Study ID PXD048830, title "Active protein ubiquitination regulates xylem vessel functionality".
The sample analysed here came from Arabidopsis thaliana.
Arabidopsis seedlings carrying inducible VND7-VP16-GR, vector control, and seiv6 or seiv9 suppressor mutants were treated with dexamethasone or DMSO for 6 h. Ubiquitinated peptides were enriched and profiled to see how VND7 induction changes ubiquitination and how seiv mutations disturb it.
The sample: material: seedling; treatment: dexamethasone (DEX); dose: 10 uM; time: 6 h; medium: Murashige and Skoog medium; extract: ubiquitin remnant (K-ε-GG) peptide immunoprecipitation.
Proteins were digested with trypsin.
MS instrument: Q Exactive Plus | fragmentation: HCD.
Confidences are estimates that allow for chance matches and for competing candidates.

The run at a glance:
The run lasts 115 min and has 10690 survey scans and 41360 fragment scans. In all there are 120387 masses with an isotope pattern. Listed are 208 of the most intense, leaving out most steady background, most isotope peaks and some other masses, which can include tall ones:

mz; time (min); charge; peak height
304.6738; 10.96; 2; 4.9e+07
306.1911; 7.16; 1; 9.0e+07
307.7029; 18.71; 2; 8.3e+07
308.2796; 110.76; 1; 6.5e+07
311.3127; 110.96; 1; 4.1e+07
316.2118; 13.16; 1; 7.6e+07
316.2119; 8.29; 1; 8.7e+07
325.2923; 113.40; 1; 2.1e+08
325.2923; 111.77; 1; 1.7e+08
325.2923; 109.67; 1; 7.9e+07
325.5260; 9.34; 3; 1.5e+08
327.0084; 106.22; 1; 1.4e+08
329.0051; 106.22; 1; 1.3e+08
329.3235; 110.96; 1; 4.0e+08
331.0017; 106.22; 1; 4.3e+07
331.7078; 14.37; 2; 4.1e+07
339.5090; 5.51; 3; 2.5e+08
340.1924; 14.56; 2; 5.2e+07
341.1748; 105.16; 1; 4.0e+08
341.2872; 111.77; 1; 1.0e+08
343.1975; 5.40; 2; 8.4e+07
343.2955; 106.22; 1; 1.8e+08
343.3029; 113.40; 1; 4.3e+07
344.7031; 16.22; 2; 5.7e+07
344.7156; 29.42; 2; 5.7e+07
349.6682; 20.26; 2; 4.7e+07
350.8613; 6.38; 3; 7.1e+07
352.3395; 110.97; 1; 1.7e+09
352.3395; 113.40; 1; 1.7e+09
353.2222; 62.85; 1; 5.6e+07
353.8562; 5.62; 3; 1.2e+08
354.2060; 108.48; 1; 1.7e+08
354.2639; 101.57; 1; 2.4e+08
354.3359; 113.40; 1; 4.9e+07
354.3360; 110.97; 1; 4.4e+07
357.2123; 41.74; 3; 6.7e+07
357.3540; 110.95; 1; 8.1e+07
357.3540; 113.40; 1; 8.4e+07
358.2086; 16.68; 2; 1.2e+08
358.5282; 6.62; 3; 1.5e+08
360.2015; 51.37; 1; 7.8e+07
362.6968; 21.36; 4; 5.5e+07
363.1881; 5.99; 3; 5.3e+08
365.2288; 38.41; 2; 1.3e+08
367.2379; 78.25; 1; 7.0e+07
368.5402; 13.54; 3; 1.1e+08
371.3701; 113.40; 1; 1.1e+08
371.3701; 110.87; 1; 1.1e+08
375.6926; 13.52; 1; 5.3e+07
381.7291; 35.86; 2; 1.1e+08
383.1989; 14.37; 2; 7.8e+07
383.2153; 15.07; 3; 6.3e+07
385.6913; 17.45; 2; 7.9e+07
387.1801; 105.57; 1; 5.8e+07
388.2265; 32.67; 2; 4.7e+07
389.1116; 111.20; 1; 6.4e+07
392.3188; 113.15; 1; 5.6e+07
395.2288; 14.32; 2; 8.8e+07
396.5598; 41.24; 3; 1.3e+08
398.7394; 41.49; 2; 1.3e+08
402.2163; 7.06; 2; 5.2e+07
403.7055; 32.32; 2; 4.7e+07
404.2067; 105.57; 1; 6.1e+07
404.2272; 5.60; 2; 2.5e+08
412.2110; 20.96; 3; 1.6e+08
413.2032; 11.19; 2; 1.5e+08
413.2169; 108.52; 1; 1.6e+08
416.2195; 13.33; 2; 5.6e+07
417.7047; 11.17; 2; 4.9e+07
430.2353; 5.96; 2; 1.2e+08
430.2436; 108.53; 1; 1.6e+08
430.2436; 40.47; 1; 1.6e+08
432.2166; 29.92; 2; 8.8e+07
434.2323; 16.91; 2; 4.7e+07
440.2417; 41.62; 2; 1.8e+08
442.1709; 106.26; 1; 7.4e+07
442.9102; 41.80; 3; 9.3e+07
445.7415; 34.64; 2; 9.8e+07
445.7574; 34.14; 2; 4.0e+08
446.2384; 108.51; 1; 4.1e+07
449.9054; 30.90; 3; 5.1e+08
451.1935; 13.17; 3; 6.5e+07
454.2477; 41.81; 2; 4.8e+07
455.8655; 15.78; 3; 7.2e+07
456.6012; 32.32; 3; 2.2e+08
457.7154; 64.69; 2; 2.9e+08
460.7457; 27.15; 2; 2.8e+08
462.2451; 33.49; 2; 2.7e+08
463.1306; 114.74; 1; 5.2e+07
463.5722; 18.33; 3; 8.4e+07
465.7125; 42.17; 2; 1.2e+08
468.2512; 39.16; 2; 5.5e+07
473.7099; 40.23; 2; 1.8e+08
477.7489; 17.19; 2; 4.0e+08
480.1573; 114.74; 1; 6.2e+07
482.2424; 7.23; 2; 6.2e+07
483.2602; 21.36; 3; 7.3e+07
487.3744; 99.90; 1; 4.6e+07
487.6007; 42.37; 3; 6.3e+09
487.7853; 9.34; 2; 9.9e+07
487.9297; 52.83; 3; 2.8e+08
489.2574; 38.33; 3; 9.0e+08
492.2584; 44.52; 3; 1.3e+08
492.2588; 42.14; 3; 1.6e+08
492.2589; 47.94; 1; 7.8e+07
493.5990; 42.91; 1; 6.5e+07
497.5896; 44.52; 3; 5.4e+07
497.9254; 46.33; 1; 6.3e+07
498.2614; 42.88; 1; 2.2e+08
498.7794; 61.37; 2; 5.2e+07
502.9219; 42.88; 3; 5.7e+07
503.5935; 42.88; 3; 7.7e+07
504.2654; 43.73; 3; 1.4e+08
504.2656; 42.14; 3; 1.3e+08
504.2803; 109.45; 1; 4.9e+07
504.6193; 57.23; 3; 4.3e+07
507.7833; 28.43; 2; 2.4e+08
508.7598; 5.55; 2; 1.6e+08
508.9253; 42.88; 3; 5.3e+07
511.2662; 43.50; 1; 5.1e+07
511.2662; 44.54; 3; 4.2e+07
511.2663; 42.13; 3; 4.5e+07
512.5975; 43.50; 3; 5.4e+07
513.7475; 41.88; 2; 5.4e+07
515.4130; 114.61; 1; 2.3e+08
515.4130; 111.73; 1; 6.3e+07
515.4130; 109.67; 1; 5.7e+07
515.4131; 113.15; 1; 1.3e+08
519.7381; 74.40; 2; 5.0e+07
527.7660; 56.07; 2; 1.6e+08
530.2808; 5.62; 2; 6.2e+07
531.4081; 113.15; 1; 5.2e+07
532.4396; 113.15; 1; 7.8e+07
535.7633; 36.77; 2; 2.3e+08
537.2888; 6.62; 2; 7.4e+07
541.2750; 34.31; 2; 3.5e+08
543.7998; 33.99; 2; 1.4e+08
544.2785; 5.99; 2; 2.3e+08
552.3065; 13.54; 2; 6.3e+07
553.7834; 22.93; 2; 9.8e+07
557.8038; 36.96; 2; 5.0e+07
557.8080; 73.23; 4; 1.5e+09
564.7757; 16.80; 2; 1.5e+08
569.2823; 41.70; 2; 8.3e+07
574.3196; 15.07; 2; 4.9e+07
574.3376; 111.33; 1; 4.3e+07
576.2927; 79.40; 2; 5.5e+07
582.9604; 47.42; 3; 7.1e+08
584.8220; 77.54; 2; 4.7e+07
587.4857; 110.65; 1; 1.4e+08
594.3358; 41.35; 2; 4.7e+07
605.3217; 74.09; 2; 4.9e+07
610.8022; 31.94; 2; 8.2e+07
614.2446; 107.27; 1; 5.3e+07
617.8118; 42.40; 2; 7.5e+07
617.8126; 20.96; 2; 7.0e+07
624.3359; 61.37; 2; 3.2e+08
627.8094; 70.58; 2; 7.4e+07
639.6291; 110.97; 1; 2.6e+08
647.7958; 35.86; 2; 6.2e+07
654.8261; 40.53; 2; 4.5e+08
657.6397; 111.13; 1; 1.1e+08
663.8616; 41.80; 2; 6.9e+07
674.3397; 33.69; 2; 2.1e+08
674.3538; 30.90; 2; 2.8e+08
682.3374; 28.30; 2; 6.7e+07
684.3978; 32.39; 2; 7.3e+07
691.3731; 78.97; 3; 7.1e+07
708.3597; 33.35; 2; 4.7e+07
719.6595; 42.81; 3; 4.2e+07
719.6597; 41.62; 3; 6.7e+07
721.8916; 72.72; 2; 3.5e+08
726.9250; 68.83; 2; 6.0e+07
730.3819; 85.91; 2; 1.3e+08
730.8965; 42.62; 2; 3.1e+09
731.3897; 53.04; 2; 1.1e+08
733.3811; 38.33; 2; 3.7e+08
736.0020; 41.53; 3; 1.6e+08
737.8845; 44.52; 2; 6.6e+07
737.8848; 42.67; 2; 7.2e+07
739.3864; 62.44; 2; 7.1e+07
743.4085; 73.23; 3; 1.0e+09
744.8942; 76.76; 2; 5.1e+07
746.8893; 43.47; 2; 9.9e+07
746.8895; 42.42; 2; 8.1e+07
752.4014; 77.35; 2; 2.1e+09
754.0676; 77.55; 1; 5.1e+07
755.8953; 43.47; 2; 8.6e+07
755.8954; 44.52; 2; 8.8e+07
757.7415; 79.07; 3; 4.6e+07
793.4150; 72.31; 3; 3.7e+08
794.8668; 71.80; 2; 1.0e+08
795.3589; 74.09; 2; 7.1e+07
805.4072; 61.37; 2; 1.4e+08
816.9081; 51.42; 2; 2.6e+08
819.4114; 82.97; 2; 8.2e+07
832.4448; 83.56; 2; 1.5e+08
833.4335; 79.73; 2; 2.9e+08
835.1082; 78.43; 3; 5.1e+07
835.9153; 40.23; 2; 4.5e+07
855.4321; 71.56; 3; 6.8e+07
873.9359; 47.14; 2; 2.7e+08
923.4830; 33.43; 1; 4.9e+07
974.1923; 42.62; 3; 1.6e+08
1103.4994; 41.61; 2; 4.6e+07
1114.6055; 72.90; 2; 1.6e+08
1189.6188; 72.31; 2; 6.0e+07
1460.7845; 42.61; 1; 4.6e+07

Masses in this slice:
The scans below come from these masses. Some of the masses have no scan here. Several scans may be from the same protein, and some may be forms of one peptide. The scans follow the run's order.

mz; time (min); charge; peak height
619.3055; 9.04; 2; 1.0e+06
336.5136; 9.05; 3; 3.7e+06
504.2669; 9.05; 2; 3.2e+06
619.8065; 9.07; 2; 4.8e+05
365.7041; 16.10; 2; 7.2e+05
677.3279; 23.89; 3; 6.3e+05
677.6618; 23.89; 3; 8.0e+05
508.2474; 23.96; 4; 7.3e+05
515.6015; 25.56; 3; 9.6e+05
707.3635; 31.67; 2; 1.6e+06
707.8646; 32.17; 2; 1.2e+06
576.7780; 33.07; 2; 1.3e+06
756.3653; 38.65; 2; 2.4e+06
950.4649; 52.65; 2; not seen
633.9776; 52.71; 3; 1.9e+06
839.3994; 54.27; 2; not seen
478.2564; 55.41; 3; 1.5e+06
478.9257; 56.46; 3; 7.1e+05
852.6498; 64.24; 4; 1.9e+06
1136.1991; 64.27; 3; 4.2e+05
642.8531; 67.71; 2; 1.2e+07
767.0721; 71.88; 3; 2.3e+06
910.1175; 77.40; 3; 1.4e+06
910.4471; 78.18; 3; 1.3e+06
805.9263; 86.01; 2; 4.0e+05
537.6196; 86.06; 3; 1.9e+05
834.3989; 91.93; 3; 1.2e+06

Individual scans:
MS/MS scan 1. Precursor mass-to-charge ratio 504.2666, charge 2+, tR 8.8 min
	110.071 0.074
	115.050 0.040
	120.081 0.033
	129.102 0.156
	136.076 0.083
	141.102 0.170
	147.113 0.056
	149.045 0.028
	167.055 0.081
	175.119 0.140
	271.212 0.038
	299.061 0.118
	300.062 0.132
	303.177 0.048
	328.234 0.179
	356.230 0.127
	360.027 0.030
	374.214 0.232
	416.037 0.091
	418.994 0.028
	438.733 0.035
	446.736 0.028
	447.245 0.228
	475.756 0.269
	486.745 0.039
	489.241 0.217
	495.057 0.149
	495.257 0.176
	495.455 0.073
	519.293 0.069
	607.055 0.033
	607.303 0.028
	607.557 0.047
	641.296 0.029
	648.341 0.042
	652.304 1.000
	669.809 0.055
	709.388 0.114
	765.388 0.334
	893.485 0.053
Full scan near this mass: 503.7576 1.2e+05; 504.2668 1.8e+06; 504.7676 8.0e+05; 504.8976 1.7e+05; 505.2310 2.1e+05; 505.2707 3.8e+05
ID: K[+114.0429]LYDAQR
Estimated confidence: high, 99%
Peaks accounted for: 136.076 is immonium Y | 175.119 is y1 | 303.177 is y2 | 328.234 is a2 | 356.230 is b2 | 374.214 is y3 | 489.241 is y4 | 495.257 is parent-H2O++ | 519.293 is b3 | 652.304 is y5 | 765.388 is y6

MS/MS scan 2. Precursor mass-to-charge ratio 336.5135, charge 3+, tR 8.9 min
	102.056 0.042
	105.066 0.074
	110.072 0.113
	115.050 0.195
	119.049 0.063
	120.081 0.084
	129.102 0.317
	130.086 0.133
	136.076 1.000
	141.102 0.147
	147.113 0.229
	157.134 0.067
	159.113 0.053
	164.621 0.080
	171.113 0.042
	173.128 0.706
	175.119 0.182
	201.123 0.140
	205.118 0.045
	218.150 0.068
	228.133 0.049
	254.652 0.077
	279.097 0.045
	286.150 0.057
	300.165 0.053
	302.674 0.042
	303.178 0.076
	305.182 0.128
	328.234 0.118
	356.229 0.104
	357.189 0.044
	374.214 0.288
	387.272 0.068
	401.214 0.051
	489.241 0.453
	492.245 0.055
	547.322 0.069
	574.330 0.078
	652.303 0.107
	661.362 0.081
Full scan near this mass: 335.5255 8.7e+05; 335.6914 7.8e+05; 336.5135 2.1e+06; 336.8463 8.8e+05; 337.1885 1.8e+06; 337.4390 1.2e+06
The same neutral mass as scan 1, in a different charge state and at about the same time. The peaks in common include scan 1's b2, y1, y2, y3, y4 and y5.
ID: K[+114.0429]LYDAQR
Estimated confidence: high, 99%
Peaks accounted for: 136.076 is immonium Y | 175.119 is y1 | 279.097 is int(YD) | 286.150 is y2-NH3 | 303.178 is y2 | 328.234 is a2 | 356.229 is b2 | 357.189 is y3-NH3 | 374.214 is y3 | 489.241 is y4 | 652.303 is y5

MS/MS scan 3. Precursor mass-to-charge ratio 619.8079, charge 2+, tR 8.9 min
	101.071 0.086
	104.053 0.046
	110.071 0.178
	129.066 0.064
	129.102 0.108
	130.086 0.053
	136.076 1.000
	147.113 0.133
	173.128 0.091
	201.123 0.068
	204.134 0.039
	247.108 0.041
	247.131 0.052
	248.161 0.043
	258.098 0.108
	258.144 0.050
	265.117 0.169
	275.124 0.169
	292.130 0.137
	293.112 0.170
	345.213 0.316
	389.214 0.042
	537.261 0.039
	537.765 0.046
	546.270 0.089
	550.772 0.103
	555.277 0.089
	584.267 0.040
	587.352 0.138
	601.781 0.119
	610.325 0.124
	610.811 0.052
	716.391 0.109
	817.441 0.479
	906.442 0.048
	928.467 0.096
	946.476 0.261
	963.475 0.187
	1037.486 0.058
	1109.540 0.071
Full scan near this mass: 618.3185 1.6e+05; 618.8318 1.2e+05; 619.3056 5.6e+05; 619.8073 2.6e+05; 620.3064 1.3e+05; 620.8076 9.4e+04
ID: GAYETEK[+114.0429]PTK with an M+1 precursor
Estimated confidence: high, 99%
Peaks accounted for: 101.071 is a2 | 129.066 is b2 | 129.102 is y1-H2O | 130.086 is y1-NH3 | 136.076 is immonium Y | 147.113 is y1 | 248.161 is y2 | 265.117 is int(YE-CO) | 292.130 is b3 | 293.112 is int(YE) | 345.213 is y3 | 546.270 is y8-H2O++ | 555.277 is y8++ | 587.352 is y4 | 716.391 is y5 | 817.441 is y6 | 928.467 is y7-H2O | 946.476 is y7 | 1109.540 is y8

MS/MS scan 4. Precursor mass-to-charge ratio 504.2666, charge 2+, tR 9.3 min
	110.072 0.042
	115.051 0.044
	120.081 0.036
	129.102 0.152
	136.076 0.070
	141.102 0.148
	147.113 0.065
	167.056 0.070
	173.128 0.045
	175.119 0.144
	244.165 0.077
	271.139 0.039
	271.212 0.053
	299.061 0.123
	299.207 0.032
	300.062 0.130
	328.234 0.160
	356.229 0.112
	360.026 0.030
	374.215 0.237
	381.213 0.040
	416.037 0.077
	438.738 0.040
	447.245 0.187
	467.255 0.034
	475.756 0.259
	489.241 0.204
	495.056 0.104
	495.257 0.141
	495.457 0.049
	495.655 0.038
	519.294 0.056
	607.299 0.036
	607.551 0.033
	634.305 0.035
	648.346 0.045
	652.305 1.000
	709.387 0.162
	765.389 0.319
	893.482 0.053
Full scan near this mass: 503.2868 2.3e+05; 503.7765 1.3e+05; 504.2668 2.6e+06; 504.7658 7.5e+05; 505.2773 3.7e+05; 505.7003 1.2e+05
Same precursor as scan 1. Recurring here: that scan's b2, b3, y1, y3, y4, y5 and y6.
ID: K[+114.0429]LYDAQR
Estimated confidence: high, 99%
Peaks accounted for: 136.076 is immonium Y | 175.119 is y1 | 328.234 is a2 | 356.229 is b2 | 374.215 is y3 | 489.241 is y4 | 495.257 is parent-H2O++ | 519.294 is b3 | 652.305 is y5 | 765.389 is y6

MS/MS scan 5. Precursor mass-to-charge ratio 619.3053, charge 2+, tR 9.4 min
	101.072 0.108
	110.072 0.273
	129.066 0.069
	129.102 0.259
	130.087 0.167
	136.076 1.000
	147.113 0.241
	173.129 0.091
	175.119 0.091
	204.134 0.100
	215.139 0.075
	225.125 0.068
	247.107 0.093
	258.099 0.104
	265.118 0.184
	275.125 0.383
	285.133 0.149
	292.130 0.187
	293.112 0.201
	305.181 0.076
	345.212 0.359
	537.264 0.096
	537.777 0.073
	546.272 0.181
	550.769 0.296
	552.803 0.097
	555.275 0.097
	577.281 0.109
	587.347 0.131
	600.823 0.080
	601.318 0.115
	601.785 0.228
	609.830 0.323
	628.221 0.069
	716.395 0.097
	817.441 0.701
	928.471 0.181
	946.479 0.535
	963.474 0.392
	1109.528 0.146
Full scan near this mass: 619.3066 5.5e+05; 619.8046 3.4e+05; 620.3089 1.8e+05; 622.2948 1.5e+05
ID: GAYETEK[+114.0429]PTK
Estimated confidence: high, 99%
Peaks accounted for: 101.072 is a2 | 129.066 is b2 | 129.102 is y1-H2O | 130.087 is y1-NH3 | 136.076 is immonium Y | 147.113 is y1 | 265.118 is int(YE-CO) | 292.130 is b3 | 293.112 is int(YE) | 345.212 is y3 | 546.272 is y8-H2O++ | 555.275 is y8++ | 587.347 is y4 | 716.395 is y5 | 817.441 is y6 | 928.471 is y7-H2O | 946.479 is y7 | 1109.528 is y8

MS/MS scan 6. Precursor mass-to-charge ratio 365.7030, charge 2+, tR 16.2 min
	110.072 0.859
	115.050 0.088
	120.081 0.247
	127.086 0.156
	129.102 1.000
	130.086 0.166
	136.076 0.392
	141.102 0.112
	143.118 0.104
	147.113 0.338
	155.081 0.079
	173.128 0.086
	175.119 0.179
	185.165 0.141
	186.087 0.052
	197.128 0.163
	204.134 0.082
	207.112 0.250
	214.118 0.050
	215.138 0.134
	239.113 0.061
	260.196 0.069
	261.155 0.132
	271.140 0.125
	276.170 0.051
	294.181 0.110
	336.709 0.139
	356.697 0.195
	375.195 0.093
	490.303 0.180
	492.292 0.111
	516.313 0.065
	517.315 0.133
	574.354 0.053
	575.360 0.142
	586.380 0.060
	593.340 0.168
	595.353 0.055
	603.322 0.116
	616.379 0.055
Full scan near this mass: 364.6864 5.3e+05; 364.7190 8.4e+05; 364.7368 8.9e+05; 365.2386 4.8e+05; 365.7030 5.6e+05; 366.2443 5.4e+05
ID: HKFGGGK
Estimated confidence: medium, 65%
Peaks accounted for: 110.072 is immonium H | 120.081 is immonium F | 129.102 is y1-H2O | 130.086 is y1-NH3 | 147.113 is y1 | 204.134 is y2 | 261.155 is y3 | 356.697 is parent-H2O++ | 593.340 is y6

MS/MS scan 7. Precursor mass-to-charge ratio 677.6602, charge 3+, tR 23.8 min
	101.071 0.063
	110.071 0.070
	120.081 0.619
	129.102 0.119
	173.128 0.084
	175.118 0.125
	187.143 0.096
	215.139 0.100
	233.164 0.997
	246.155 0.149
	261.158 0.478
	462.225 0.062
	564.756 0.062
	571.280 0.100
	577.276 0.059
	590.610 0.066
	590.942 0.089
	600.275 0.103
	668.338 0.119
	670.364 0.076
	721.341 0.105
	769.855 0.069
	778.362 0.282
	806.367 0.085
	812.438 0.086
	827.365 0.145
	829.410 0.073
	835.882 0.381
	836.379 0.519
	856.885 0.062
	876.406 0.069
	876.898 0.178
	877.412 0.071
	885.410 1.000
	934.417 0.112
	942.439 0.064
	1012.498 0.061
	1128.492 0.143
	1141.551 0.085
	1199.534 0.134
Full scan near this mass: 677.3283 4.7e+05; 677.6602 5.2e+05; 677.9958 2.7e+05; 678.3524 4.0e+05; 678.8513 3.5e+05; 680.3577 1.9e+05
ID: FIVDNK[+114.0429]AGHQENTSEAR with an M+1 precursor
Estimated confidence: high, 99%
Peaks accounted for: 101.071 is immonium Q | 110.071 is immonium H | 120.081 is immonium F | 175.118 is y1 | 233.164 is a2 | 246.155 is y2 | 261.158 is b2 | 462.225 is y4 | 564.756 is y10++ | 571.280 is b5-H2O | 590.610 is y15+++ | 590.942 is y15+++ 13C | 600.275 is y11++ | 668.338 is b11-H2O++ | 721.341 is y12++ | 769.855 is y13-NH3++ | 778.362 is y13++ | 806.367 is y7 | 827.365 is y14-NH3++ | 835.882 is y14++ | 836.379 is y14++ 13C | 876.406 is y15-H2O++ | 876.898 is y15-NH3++ | 885.410 is y15++ | 934.417 is y8 | 1128.492 is y10 | 1199.534 is y11

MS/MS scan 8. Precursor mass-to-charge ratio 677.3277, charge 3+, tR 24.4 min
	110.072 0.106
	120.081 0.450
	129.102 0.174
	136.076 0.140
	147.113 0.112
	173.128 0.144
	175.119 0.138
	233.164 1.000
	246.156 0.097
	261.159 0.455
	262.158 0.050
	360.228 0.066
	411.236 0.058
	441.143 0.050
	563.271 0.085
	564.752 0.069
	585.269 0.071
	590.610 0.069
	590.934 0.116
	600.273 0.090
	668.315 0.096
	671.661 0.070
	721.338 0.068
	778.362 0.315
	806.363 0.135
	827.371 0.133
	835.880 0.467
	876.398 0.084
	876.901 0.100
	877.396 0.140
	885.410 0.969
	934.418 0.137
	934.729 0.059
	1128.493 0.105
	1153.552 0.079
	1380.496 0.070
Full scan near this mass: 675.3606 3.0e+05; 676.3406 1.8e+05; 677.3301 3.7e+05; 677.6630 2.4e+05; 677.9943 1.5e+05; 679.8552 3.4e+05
ID: FIVDNK[+114.0429]AGHQENTSEAR
Estimated confidence: high, 99%
Peaks accounted for: 110.072 is immonium H | 120.081 is immonium F | 175.119 is y1 | 233.164 is a2 | 246.156 is y2 | 261.159 is b2 | 360.228 is b3 | 563.271 is y5 | 564.752 is y10++ | 590.610 is y15+++ | 600.273 is y11++ | 721.338 is y12++ | 778.362 is y13++ | 806.363 is y7 | 827.371 is y14-NH3++ | 835.880 is y14++ | 876.398 is y15-H2O++ | 876.901 is y15-NH3++ | 877.396 is y15-NH3++ 13C | 885.410 is y15++ | 934.418 is y8 | 1128.493 is y10

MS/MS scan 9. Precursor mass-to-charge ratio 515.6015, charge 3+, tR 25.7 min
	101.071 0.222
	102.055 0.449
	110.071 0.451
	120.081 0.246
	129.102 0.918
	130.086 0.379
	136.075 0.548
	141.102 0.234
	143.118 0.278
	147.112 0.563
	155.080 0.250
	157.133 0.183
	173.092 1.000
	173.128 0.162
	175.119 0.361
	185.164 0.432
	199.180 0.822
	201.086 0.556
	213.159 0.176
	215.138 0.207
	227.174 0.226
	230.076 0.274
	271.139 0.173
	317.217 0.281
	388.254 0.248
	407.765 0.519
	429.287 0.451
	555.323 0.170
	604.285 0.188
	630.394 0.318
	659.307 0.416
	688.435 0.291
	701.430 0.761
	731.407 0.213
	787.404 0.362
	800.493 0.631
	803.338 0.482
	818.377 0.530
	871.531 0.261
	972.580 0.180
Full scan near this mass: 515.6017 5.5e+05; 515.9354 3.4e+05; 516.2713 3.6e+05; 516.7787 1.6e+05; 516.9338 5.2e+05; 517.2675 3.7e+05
ID: AEEDQTAVAK[+114.0429]AAVK
Estimated confidence: high, 99%
Peaks accounted for: 101.071 is immonium Q | 102.055 is immonium E | 129.102 is y1-H2O | 130.086 is y1-NH3 | 147.112 is y1 | 173.092 is a2 | 201.086 is b2 | 317.217 is y3 | 388.254 is y4 | 630.394 is y5 | 701.430 is y6 | 800.493 is y7 | 871.531 is y8 | 972.580 is y9

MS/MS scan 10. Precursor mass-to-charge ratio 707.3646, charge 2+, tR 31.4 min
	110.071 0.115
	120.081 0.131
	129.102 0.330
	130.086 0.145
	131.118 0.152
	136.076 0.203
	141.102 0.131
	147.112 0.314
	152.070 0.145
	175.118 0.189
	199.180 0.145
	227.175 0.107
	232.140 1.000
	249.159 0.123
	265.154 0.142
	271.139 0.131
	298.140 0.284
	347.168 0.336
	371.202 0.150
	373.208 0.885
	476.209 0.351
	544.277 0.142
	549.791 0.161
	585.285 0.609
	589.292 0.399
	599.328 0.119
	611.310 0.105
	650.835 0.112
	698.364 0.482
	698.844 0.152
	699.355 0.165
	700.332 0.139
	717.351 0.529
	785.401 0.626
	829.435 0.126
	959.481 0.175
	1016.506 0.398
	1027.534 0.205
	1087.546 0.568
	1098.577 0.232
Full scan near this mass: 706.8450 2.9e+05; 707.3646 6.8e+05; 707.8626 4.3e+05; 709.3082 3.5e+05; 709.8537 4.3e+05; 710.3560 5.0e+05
ID: ESVAK[+114.0429]SLPDPEK
Estimated confidence: high, 99%
Peaks accounted for: 129.102 is y1-H2O | 130.086 is y1-NH3 | 147.112 is y1 | 298.140 is b3-H2O | 373.208 is y3 | 549.791 is y9++ | 585.285 is y5 | 599.328 is y10++ | 611.310 is b5-H2O | 698.364 is y6 | 698.844 is parent-NH3++ | 785.401 is y7 | 829.435 is b7 | 1027.534 is y8 | 1098.577 is y9

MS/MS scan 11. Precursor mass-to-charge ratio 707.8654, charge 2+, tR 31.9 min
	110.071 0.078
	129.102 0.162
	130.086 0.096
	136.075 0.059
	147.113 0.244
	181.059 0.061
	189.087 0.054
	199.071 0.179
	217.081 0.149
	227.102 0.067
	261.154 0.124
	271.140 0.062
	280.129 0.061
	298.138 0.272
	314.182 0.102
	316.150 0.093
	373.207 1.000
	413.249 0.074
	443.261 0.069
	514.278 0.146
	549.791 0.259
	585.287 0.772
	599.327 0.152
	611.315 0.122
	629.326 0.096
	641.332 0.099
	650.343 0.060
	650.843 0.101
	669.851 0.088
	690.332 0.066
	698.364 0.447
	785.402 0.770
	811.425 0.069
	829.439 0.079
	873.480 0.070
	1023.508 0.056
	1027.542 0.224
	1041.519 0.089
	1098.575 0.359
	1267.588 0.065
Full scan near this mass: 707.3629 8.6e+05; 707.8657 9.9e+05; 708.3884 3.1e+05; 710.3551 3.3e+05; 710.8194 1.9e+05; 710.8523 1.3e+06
ID: ESVAK[+114.0429]SLPDPEK with an M+1 precursor
Estimated confidence: high, 99%
Peaks accounted for: 129.102 is y1-H2O | 130.086 is y1-NH3 | 147.113 is y1 | 189.087 is a2 | 199.071 is b2-H2O | 217.081 is b2 | 227.102 is int(PE) | 298.138 is b3-H2O | 314.182 is int(AK[+114.0429]) | 316.150 is b3 | 373.207 is y3 | 413.249 is int(VAK[+114.0429]) | 443.261 is int(K[+114.0429]SL) | 514.278 is y8++ | 549.791 is y9++ | 585.287 is y5 | 599.327 is y10++ | 611.315 is b5-H2O | 629.326 is b5 | 698.364 is y6 | 785.402 is y7 | 811.425 is b7-H2O | 829.439 is b7 | 1023.508 is b9-H2O | 1027.542 is y8 | 1041.519 is b9 | 1098.575 is y9

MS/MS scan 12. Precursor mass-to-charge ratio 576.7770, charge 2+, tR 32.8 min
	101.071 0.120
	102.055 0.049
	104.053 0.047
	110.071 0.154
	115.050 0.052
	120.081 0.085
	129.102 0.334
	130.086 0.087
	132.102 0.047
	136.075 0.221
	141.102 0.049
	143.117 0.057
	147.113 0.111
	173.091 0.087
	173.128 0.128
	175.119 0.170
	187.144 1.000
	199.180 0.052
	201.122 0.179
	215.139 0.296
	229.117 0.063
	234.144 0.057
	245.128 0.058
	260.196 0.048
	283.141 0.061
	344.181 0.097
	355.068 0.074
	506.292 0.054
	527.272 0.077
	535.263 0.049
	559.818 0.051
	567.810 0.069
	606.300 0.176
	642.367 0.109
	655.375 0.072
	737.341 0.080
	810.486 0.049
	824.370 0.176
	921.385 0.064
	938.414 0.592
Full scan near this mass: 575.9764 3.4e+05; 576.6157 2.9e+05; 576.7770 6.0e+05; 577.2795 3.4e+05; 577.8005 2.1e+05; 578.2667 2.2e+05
ID: TINSMAQMTR
Estimated confidence: high, 99%
Peaks accounted for: 101.071 is immonium Q | 104.053 is immonium M | 175.119 is y1 | 187.144 is a2 | 215.139 is b2 | 535.263 is y4 | 606.300 is y5 | 737.341 is y6 | 824.370 is y7 | 921.385 is y8-NH3 | 938.414 is y8

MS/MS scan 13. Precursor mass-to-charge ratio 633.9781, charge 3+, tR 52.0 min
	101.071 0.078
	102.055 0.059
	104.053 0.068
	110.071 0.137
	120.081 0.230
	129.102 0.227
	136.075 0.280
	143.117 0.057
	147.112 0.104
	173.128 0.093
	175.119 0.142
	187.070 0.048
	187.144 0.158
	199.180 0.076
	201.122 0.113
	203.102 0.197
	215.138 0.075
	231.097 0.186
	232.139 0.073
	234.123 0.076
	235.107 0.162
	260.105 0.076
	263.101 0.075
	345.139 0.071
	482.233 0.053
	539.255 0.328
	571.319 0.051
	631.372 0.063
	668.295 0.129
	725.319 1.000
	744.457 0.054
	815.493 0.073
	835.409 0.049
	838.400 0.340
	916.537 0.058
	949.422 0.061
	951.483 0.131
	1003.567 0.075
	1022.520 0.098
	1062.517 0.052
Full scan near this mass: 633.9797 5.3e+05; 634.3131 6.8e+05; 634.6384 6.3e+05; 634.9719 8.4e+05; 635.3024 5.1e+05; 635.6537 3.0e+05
ID: TENFGSK[+114.0429]ALIGEGSYGR
Estimated confidence: high, 99%
Peaks accounted for: 102.055 is immonium E | 120.081 is immonium F | 136.075 is immonium Y | 175.119 is y1 | 187.070 is int(GE) | 203.102 is a2 | 231.097 is b2 | 232.139 is y2 | 345.139 is b3 | 482.233 is y4 | 539.255 is y5 | 668.295 is y6 | 725.319 is y7 | 835.409 is y15++ | 838.400 is y8 | 951.483 is y9 | 1022.520 is y10 | 1062.517 is b9

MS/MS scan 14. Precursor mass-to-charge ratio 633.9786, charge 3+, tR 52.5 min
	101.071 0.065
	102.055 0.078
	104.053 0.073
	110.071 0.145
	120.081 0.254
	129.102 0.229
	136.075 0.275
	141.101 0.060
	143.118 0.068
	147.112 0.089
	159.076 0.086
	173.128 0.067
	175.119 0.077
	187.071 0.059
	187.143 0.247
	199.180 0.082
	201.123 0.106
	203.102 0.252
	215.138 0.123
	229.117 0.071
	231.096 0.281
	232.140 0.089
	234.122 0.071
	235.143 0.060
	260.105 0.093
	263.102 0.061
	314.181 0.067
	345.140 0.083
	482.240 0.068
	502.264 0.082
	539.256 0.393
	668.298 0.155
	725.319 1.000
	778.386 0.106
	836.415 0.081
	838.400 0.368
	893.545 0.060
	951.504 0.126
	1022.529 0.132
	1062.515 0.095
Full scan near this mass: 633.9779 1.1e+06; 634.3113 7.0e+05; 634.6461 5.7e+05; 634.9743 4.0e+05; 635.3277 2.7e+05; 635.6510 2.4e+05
The same precursor as scan 13. The peaks in common include scan 13's y1, y2, y4, y5, y6, y7, y8 and y10.
ID: TENFGSK[+114.0429]ALIGEGSYGR
Estimated confidence: high, 99%
Peaks accounted for: 102.055 is immonium E | 120.081 is immonium F | 136.075 is immonium Y | 159.076 is int(GE-CO) | 175.119 is y1 | 187.071 is int(GE) | 203.102 is a2 | 231.096 is b2 | 232.140 is y2 | 314.181 is int(K[+114.0429]A) | 345.140 is b3 | 482.240 is y4 | 539.256 is y5 | 668.298 is y6 | 725.319 is y7 | 778.386 is y14++ | 838.400 is y8 | 1022.529 is y10 | 1062.515 is b9

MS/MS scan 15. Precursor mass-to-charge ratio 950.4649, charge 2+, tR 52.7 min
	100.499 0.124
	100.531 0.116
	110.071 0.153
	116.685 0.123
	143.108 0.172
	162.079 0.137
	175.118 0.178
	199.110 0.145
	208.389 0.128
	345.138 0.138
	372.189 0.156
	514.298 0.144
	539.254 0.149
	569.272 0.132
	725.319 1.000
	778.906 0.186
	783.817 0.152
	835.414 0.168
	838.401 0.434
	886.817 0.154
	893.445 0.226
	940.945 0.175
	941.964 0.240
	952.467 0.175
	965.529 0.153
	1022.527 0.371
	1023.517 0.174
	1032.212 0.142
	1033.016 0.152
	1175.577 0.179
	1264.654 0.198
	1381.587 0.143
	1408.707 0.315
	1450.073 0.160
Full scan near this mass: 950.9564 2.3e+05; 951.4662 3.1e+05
Same neutral mass as scan 14, at another charge and at about the same time. Shared peaks include that scan's b3, y1, y5, y7, y8 and y10.
ID: TENFGSK[+114.0429]ALIGEGSYGR
Estimated confidence: high, 99%
Peaks accounted for: 175.118 is y1 | 345.138 is b3 | 514.298 is int(SK[+114.0429]AL) | 539.254 is y5 | 725.319 is y7 | 835.414 is y15++ | 838.401 is y8 | 1022.527 is y10 | 1264.654 is y11 | 1408.707 is y13

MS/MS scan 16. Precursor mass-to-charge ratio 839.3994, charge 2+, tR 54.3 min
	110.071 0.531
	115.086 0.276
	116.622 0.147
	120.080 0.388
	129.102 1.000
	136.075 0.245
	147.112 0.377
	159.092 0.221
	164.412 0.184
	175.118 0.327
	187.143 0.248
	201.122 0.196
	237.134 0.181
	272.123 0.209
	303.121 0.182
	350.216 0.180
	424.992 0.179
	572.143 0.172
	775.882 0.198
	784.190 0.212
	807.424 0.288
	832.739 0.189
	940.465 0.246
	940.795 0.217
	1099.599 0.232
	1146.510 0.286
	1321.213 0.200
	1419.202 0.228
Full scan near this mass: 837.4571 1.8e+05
ID: unidentified

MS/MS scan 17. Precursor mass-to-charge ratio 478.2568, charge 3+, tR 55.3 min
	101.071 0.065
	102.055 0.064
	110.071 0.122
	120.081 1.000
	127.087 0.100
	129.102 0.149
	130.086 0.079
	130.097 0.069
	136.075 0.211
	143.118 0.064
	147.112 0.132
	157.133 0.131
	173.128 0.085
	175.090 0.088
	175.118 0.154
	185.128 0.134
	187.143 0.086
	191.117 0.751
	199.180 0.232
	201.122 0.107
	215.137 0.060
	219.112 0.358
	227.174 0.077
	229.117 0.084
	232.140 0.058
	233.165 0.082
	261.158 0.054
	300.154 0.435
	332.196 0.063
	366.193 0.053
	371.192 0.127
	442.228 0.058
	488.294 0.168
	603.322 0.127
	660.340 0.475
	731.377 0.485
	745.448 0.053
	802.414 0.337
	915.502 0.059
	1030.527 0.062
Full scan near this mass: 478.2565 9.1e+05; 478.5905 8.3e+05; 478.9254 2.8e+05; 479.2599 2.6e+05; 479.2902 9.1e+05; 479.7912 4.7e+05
ID: AFLADLAAGDAK[+114.0429]R
Estimated confidence: high, 99%
Peaks accounted for: 120.081 is immonium F | 157.133 is int(LA-CO) | 175.118 is y1 | 185.128 is int(LA) | 191.117 is a2 | 201.122 is int(DL-CO) | 219.112 is b2 | 229.117 is int(DL) | 233.165 is int(FL-CO) | 261.158 is int(FL) | 300.154 is int(LAD) | 332.196 is b3 | 366.193 is y6++ | 371.192 is int(ADLA) | 488.294 is y3 | 603.322 is y4 | 660.340 is y5 | 731.377 is y6 | 802.414 is y7 | 915.502 is y8 | 1030.527 is y9

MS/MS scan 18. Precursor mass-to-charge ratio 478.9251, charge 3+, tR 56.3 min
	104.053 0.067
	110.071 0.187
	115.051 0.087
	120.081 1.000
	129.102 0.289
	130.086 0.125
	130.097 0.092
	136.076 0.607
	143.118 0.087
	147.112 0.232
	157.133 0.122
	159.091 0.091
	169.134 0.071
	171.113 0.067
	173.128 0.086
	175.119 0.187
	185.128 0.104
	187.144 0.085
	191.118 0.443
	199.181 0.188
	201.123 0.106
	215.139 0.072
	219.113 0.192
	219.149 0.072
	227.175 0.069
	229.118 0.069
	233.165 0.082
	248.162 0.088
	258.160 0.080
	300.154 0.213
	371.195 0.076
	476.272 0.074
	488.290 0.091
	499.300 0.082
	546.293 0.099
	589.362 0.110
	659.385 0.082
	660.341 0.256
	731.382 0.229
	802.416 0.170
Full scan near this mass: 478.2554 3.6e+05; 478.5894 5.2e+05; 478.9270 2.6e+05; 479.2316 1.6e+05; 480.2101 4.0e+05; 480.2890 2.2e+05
ID: AFLADLAAGDAK[+114.0429]R with an M+2 precursor
Estimated confidence: high, 99%
Peaks accounted for: 120.081 is immonium F | 175.119 is y1 | 191.118 is a2 | 219.113 is b2 | 300.154 is int(LAD) | 371.195 is int(ADLA) | 488.290 is y3 | 660.341 is y5 | 731.382 is y6 | 802.416 is y7

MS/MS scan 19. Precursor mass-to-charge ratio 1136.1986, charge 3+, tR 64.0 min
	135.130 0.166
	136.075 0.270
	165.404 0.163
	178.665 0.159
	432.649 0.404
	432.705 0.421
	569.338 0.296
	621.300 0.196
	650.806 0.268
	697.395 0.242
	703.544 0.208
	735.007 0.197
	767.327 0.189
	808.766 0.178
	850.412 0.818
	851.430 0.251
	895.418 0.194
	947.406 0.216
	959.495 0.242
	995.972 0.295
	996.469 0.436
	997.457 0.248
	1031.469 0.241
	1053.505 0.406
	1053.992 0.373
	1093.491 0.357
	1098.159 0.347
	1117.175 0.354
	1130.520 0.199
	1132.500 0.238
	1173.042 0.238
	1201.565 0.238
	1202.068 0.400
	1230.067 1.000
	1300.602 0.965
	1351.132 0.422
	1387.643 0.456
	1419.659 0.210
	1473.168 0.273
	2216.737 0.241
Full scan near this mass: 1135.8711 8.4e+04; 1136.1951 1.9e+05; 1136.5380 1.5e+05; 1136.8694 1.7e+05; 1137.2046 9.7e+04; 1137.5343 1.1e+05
ID: GAYETEKPTK[+114.0429]DAAALETQSPEDFDQPSPLR with an M+1 precursor
Estimated confidence: very low, 35%
Other candidates: GAYETEK[+114.0429]PTKDAAALETQ[+0.9840]SPEDFDQPSPLR (very low, 10%); GAYETEK[+114.0429]PTKDAAALETQSPEDFDQPSPLR with an M+1 precursor (very low, 10%)
Peaks accounted for, assuming the first: 136.075 is immonium Y | 569.338 is y5 | 650.806 is y11++ | 697.395 is y6 | 895.418 is b16++ | 959.495 is y8 | 1053.505 is b19++ | 1093.491 is b20-NH3++ | 1201.565 is b10-H2O | 1300.602 is y11 | 1387.643 is y12

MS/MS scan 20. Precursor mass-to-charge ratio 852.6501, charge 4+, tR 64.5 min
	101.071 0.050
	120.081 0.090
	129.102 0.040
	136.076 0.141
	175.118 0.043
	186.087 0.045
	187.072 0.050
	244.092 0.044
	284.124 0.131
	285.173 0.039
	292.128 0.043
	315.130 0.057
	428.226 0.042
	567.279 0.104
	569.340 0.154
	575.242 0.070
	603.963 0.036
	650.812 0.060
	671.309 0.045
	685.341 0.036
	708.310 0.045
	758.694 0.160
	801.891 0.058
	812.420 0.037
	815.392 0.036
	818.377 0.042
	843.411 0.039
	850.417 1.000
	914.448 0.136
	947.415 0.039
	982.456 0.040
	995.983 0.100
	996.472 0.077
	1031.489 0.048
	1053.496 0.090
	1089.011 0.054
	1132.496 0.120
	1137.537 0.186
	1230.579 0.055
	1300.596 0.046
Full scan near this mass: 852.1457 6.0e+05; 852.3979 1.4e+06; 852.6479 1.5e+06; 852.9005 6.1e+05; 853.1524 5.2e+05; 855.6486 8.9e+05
ID: GAYETEKPTK[+114.0429]DAAALETQSPEDFDQPSPLR with an M+2 precursor
Estimated confidence: very low, 30%
Other candidates: GAYETEK[+114.0429]PTKDAAALETQSPEDFDQPSPLR with an M+2 precursor (very low, 25%); GAYETEK[+114.0429]PTKDAAALETQ[+0.9840]SPEDFDQPSPLR with an M+1 precursor (very low, 5%)
Peaks accounted for, assuming the first: 101.071 is a2 | 120.081 is immonium F | 136.076 is immonium Y | 175.118 is y1 | 285.173 is y5++ | 292.128 is b3 | 569.340 is y5 | 650.812 is y11++ | 812.420 is y7 | 1053.496 is b19++ | 1300.596 is y11

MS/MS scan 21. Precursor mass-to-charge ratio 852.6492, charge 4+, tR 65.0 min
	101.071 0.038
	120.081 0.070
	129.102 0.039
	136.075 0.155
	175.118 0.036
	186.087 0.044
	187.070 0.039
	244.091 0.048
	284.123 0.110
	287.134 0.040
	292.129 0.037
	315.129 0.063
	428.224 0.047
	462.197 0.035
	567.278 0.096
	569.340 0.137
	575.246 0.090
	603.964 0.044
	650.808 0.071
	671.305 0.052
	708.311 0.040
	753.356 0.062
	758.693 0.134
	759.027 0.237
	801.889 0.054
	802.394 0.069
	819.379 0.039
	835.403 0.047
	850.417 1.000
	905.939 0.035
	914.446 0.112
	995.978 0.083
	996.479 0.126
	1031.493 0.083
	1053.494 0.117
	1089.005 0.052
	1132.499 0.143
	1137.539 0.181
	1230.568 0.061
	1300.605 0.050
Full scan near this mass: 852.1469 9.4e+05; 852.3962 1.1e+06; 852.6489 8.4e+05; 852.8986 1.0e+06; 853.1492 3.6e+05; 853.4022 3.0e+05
ID: GAYETEKPTK[+114.0429]DAAALETQSPEDFDQPSPLR with an M+2 precursor
Estimated confidence: very low, 25%
Other candidates: GAYETEK[+114.0429]PTKDAAALETQSPEDFDQPSPLR with an M+2 precursor (very low, 25%); GAYETEK[+114.0429]PTKDAAALETQ[+0.9840]SPEDFDQPSPLR with an M+1 precursor (very low, 5%)
Peaks accounted for, assuming the first: 101.071 is a2 | 120.081 is immonium F | 136.075 is immonium Y | 175.118 is y1 | 292.129 is b3 | 569.340 is y5 | 650.808 is y11++ | 1053.494 is b19++ | 1300.605 is y11

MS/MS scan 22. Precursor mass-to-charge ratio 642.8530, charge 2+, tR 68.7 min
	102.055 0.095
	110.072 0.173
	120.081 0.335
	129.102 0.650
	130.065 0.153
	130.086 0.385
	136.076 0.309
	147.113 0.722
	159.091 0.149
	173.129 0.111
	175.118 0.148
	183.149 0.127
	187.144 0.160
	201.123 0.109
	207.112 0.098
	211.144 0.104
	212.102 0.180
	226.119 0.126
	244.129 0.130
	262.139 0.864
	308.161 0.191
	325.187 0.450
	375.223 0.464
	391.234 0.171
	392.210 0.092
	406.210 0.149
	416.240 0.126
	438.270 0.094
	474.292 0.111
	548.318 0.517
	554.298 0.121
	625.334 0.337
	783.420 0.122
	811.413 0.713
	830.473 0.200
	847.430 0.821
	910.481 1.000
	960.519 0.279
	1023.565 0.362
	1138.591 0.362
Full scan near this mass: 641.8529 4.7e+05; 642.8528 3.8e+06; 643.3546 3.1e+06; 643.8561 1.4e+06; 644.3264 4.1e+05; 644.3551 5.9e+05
ID: NPILPSDPYLR
Estimated confidence: medium, 80%
Peaks accounted for: 136.076 is immonium Y | 175.118 is y1 | 212.102 is b2 | 308.161 is b3-NH3 | 325.187 is b3 | 438.270 is b4 | 548.318 is y4 | 847.430 is y7 | 960.519 is y8

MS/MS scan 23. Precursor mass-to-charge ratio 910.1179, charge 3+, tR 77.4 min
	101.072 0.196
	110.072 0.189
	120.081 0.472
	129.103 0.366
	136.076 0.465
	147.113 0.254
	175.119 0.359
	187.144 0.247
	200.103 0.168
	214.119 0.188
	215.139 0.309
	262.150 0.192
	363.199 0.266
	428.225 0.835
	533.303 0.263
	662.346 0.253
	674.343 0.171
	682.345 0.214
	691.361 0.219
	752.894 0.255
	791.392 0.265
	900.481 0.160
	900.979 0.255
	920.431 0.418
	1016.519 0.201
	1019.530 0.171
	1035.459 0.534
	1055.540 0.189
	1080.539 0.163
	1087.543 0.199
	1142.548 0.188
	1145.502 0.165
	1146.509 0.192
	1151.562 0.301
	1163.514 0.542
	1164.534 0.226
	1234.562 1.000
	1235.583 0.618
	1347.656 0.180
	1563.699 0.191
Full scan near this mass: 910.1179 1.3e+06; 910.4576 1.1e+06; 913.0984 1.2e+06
ID: NAK[+114.0429]PVGLSNGLSEIAQDEEEGLTSR
Estimated confidence: high, 99%
Peaks accounted for: 101.072 is immonium Q | 175.119 is y1 | 187.144 is int(LT-CO) | 200.103 is int(AQ) | 215.139 is int(LT) | 262.150 is y2 | 363.199 is y3 | 428.225 is b3 | 533.303 is y5 | 662.346 is y6 | 682.345 is b13-H2O++ | 691.361 is b13++ | 791.392 is y7 | 920.431 is y8 | 1035.459 is y9 | 1142.548 is y22-NH3++ | 1145.502 is y10-H2O | 1146.509 is y10-H2O 13C | 1163.514 is y10 | 1234.562 is y11 | 1563.699 is y14

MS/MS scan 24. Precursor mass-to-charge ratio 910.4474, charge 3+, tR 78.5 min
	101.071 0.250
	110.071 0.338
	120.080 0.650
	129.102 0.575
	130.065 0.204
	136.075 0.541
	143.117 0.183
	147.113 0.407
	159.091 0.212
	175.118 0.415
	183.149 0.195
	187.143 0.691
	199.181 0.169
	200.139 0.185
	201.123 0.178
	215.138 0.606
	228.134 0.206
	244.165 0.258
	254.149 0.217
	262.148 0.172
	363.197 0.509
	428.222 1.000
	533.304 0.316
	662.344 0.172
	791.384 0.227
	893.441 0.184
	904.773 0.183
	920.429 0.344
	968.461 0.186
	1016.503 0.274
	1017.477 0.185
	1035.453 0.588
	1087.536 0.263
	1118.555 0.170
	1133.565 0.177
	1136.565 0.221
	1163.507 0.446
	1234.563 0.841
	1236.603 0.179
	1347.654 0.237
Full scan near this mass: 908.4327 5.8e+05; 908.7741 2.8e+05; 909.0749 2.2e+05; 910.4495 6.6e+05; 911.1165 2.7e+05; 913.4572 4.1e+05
Relative to scan 23, the neutral mass is about 0.99 Da heavier. Shared peaks include that scan's y3, y5, y6, y7, y8, y9, y10 and y11.
ID: NAK[+114.0429]PVGLSN[+0.9840]GLSEIAQDEEEGLTSR
Estimated confidence: fairly high, 85%
Other candidates: NAK[+114.0429]PVGLSNGLSEIAQDEEEGLTSR with an M+1 precursor (very low, 5%)
The extra dalton could be deamidation or an isotope peak.
Peaks accounted for, assuming the first: 101.071 is immonium Q | 175.118 is y1 | 187.143 is int(LT-CO) | 201.123 is int(LS) | 215.138 is int(LT) | 254.149 is int(PVG) | 262.148 is y2 | 363.197 is y3 | 428.222 is b3 | 533.304 is y5 | 662.344 is y6 | 791.384 is y7 | 904.773 is parent-NH3+++ | 920.429 is y8 | 1035.453 is y9 | 1163.507 is y10 | 1234.563 is y11 | 1236.603 is b12-NH3

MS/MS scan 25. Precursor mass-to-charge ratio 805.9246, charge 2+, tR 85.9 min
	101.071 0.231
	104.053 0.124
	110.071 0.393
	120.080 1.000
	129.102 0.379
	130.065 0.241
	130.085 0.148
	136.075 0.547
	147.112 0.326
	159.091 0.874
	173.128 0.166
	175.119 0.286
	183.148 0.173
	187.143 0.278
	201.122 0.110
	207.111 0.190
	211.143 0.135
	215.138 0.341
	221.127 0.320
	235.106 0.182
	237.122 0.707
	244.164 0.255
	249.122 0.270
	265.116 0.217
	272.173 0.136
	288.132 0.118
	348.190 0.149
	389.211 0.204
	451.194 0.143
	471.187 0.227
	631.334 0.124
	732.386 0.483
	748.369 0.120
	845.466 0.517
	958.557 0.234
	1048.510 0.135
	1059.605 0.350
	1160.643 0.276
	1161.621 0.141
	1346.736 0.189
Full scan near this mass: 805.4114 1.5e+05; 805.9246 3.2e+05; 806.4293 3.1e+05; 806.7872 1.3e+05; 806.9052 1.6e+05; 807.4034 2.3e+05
ID: TYWTTLITEINQK
Estimated confidence: high, 99%
Peaks accounted for: 101.071 is immonium Q | 129.102 is y1-H2O | 130.085 is y1-NH3 | 136.075 is immonium Y | 147.112 is y1 | 159.091 is immonium W | 187.143 is int(TL-CO) | 215.138 is int(TL) | 237.122 is a2 | 265.116 is b2 | 288.132 is int(WT) | 389.211 is y3 | 451.194 is b3 | 631.334 is y5 | 732.386 is y6 | 748.369 is b6-H2O | 845.466 is y7 | 958.557 is y8 | 1059.605 is y9 | 1160.643 is y10 | 1346.736 is y11

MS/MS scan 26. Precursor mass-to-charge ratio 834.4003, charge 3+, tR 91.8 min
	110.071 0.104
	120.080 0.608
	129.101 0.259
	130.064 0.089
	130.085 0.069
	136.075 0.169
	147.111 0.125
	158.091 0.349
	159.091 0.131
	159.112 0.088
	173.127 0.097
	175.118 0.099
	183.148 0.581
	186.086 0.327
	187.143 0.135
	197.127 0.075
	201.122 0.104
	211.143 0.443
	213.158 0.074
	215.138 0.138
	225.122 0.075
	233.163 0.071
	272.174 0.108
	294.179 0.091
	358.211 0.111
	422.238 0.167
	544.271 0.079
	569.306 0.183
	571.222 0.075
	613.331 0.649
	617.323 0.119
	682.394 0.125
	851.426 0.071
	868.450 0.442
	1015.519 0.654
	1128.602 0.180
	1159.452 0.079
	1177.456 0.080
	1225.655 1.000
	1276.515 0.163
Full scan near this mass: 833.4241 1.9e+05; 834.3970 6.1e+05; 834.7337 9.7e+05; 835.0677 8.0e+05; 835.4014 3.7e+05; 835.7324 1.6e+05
ID: NADDDEK[+114.0429]TSSVPLFGEIFGAFK
Estimated confidence: high, 99%
Peaks accounted for: 120.080 is immonium F | 129.101 is y1-H2O | 130.085 is y1-NH3 | 147.111 is y1 | 158.091 is a2 | 183.148 is int(PL-CO) | 186.086 is b2 | 197.127 is int(VP) | 211.143 is int(PL) | 294.179 is y2 | 358.211 is int(PLF) | 422.238 is y4 | 544.271 is int(PLFGE) | 569.306 is y5 | 613.331 is y11++ | 682.394 is y6 | 851.426 is y8-NH3 | 868.450 is y8 | 1015.519 is y9 | 1128.602 is y10 | 1159.452 is b10-H2O | 1177.456 is b10 | 1225.655 is y11 | 1276.515 is b11

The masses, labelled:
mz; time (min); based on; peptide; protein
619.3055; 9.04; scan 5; GAYETEK[+114.0429]PTK; SUC1
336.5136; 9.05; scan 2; K[+114.0429]LYDAQR; GSTU19
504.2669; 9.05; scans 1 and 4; K[+114.0429]LYDAQR; GSTU19
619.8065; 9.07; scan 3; GAYETEK[+114.0429]PTK with an M+1 precursor; SUC1
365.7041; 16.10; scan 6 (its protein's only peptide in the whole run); HKFGGGK (uncertain); GRP17, if the peptide is right (rests on one peptide)
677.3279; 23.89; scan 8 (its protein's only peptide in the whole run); FIVDNK[+114.0429]AGHQENTSEAR; PVA11 (rests on one peptide)
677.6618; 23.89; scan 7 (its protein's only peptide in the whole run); FIVDNK[+114.0429]AGHQENTSEAR with an M+1 precursor; PVA11 (rests on one peptide)
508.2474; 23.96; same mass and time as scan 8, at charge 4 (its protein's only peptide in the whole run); FIVDNK[+114.0429]AGHQENTSEAR; PVA11 (rests on one peptide)
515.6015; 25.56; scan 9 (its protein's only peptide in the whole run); AEEDQTAVAK[+114.0429]AAVK; SAP7 (rests on one peptide)
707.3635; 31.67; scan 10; ESVAK[+114.0429]SLPDPEK; GSTU19
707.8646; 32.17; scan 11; ESVAK[+114.0429]SLPDPEK with an M+1 precursor; GSTU19
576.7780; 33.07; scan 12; TINSMAQMTR; CobW C-terminal domain-containing protein (A0A654ESB2)
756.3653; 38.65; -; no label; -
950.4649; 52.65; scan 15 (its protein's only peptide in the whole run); TENFGSK[+114.0429]ALIGEGSYGR; PTI11 (rests on one peptide)
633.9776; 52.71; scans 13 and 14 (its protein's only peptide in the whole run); TENFGSK[+114.0429]ALIGEGSYGR; PTI11 (rests on one peptide)
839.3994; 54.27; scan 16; no label; -
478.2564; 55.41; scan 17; AFLADLAAGDAK[+114.0429]R; SUC1
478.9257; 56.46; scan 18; AFLADLAAGDAK[+114.0429]R with an M+2 precursor; SUC1
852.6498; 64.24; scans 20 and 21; GAYETEKPTK[+114.0429]DAAALETQSPEDFDQPSPLR with an M+2 precursor (only a guess); SUC1, if the peptide is right
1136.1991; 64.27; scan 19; GAYETEKPTK[+114.0429]DAAALETQSPEDFDQPSPLR with an M+1 precursor (only a guess); SUC1, if the peptide is right
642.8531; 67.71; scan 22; NPILPSDPYLR (uncertain); GSTU19, if the peptide is right
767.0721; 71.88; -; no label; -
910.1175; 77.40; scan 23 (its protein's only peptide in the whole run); NAK[+114.0429]PVGLSNGLSEIAQDEEEGLTSR; SWEET17 (rests on one peptide)
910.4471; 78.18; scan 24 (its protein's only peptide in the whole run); NAK[+114.0429]PVGLSN[+0.9840]GLSEIAQDEEEGLTSR; SWEET17 (rests on one peptide)
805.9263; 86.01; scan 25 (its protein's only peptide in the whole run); TYWTTLITEINQK; GGR (rests on one peptide)
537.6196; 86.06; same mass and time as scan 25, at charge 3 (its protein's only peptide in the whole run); TYWTTLITEINQK; GGR (rests on one peptide)
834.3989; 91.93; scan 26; NADDDEK[+114.0429]TSSVPLFGEIFGAFK; SUC1

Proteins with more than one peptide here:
- Scans 1, 2, 4, 10 and 11: 2 peptides of Glutathione S-transferase U19 (GSTU19, Q9ZRW8). These scans cover residues 105-111 and 193-204 of its 219 residues. Scan 22 may belong here too.
- Scans 3, 5, 17, 18 and 26: 3 peptides of Sucrose transport protein SUC1 (SUC1, Q39232). These scans cover residues 2-11, 164-176 and 256-277 of its 513 residues. Scans 19, 20 and 21 may belong here too.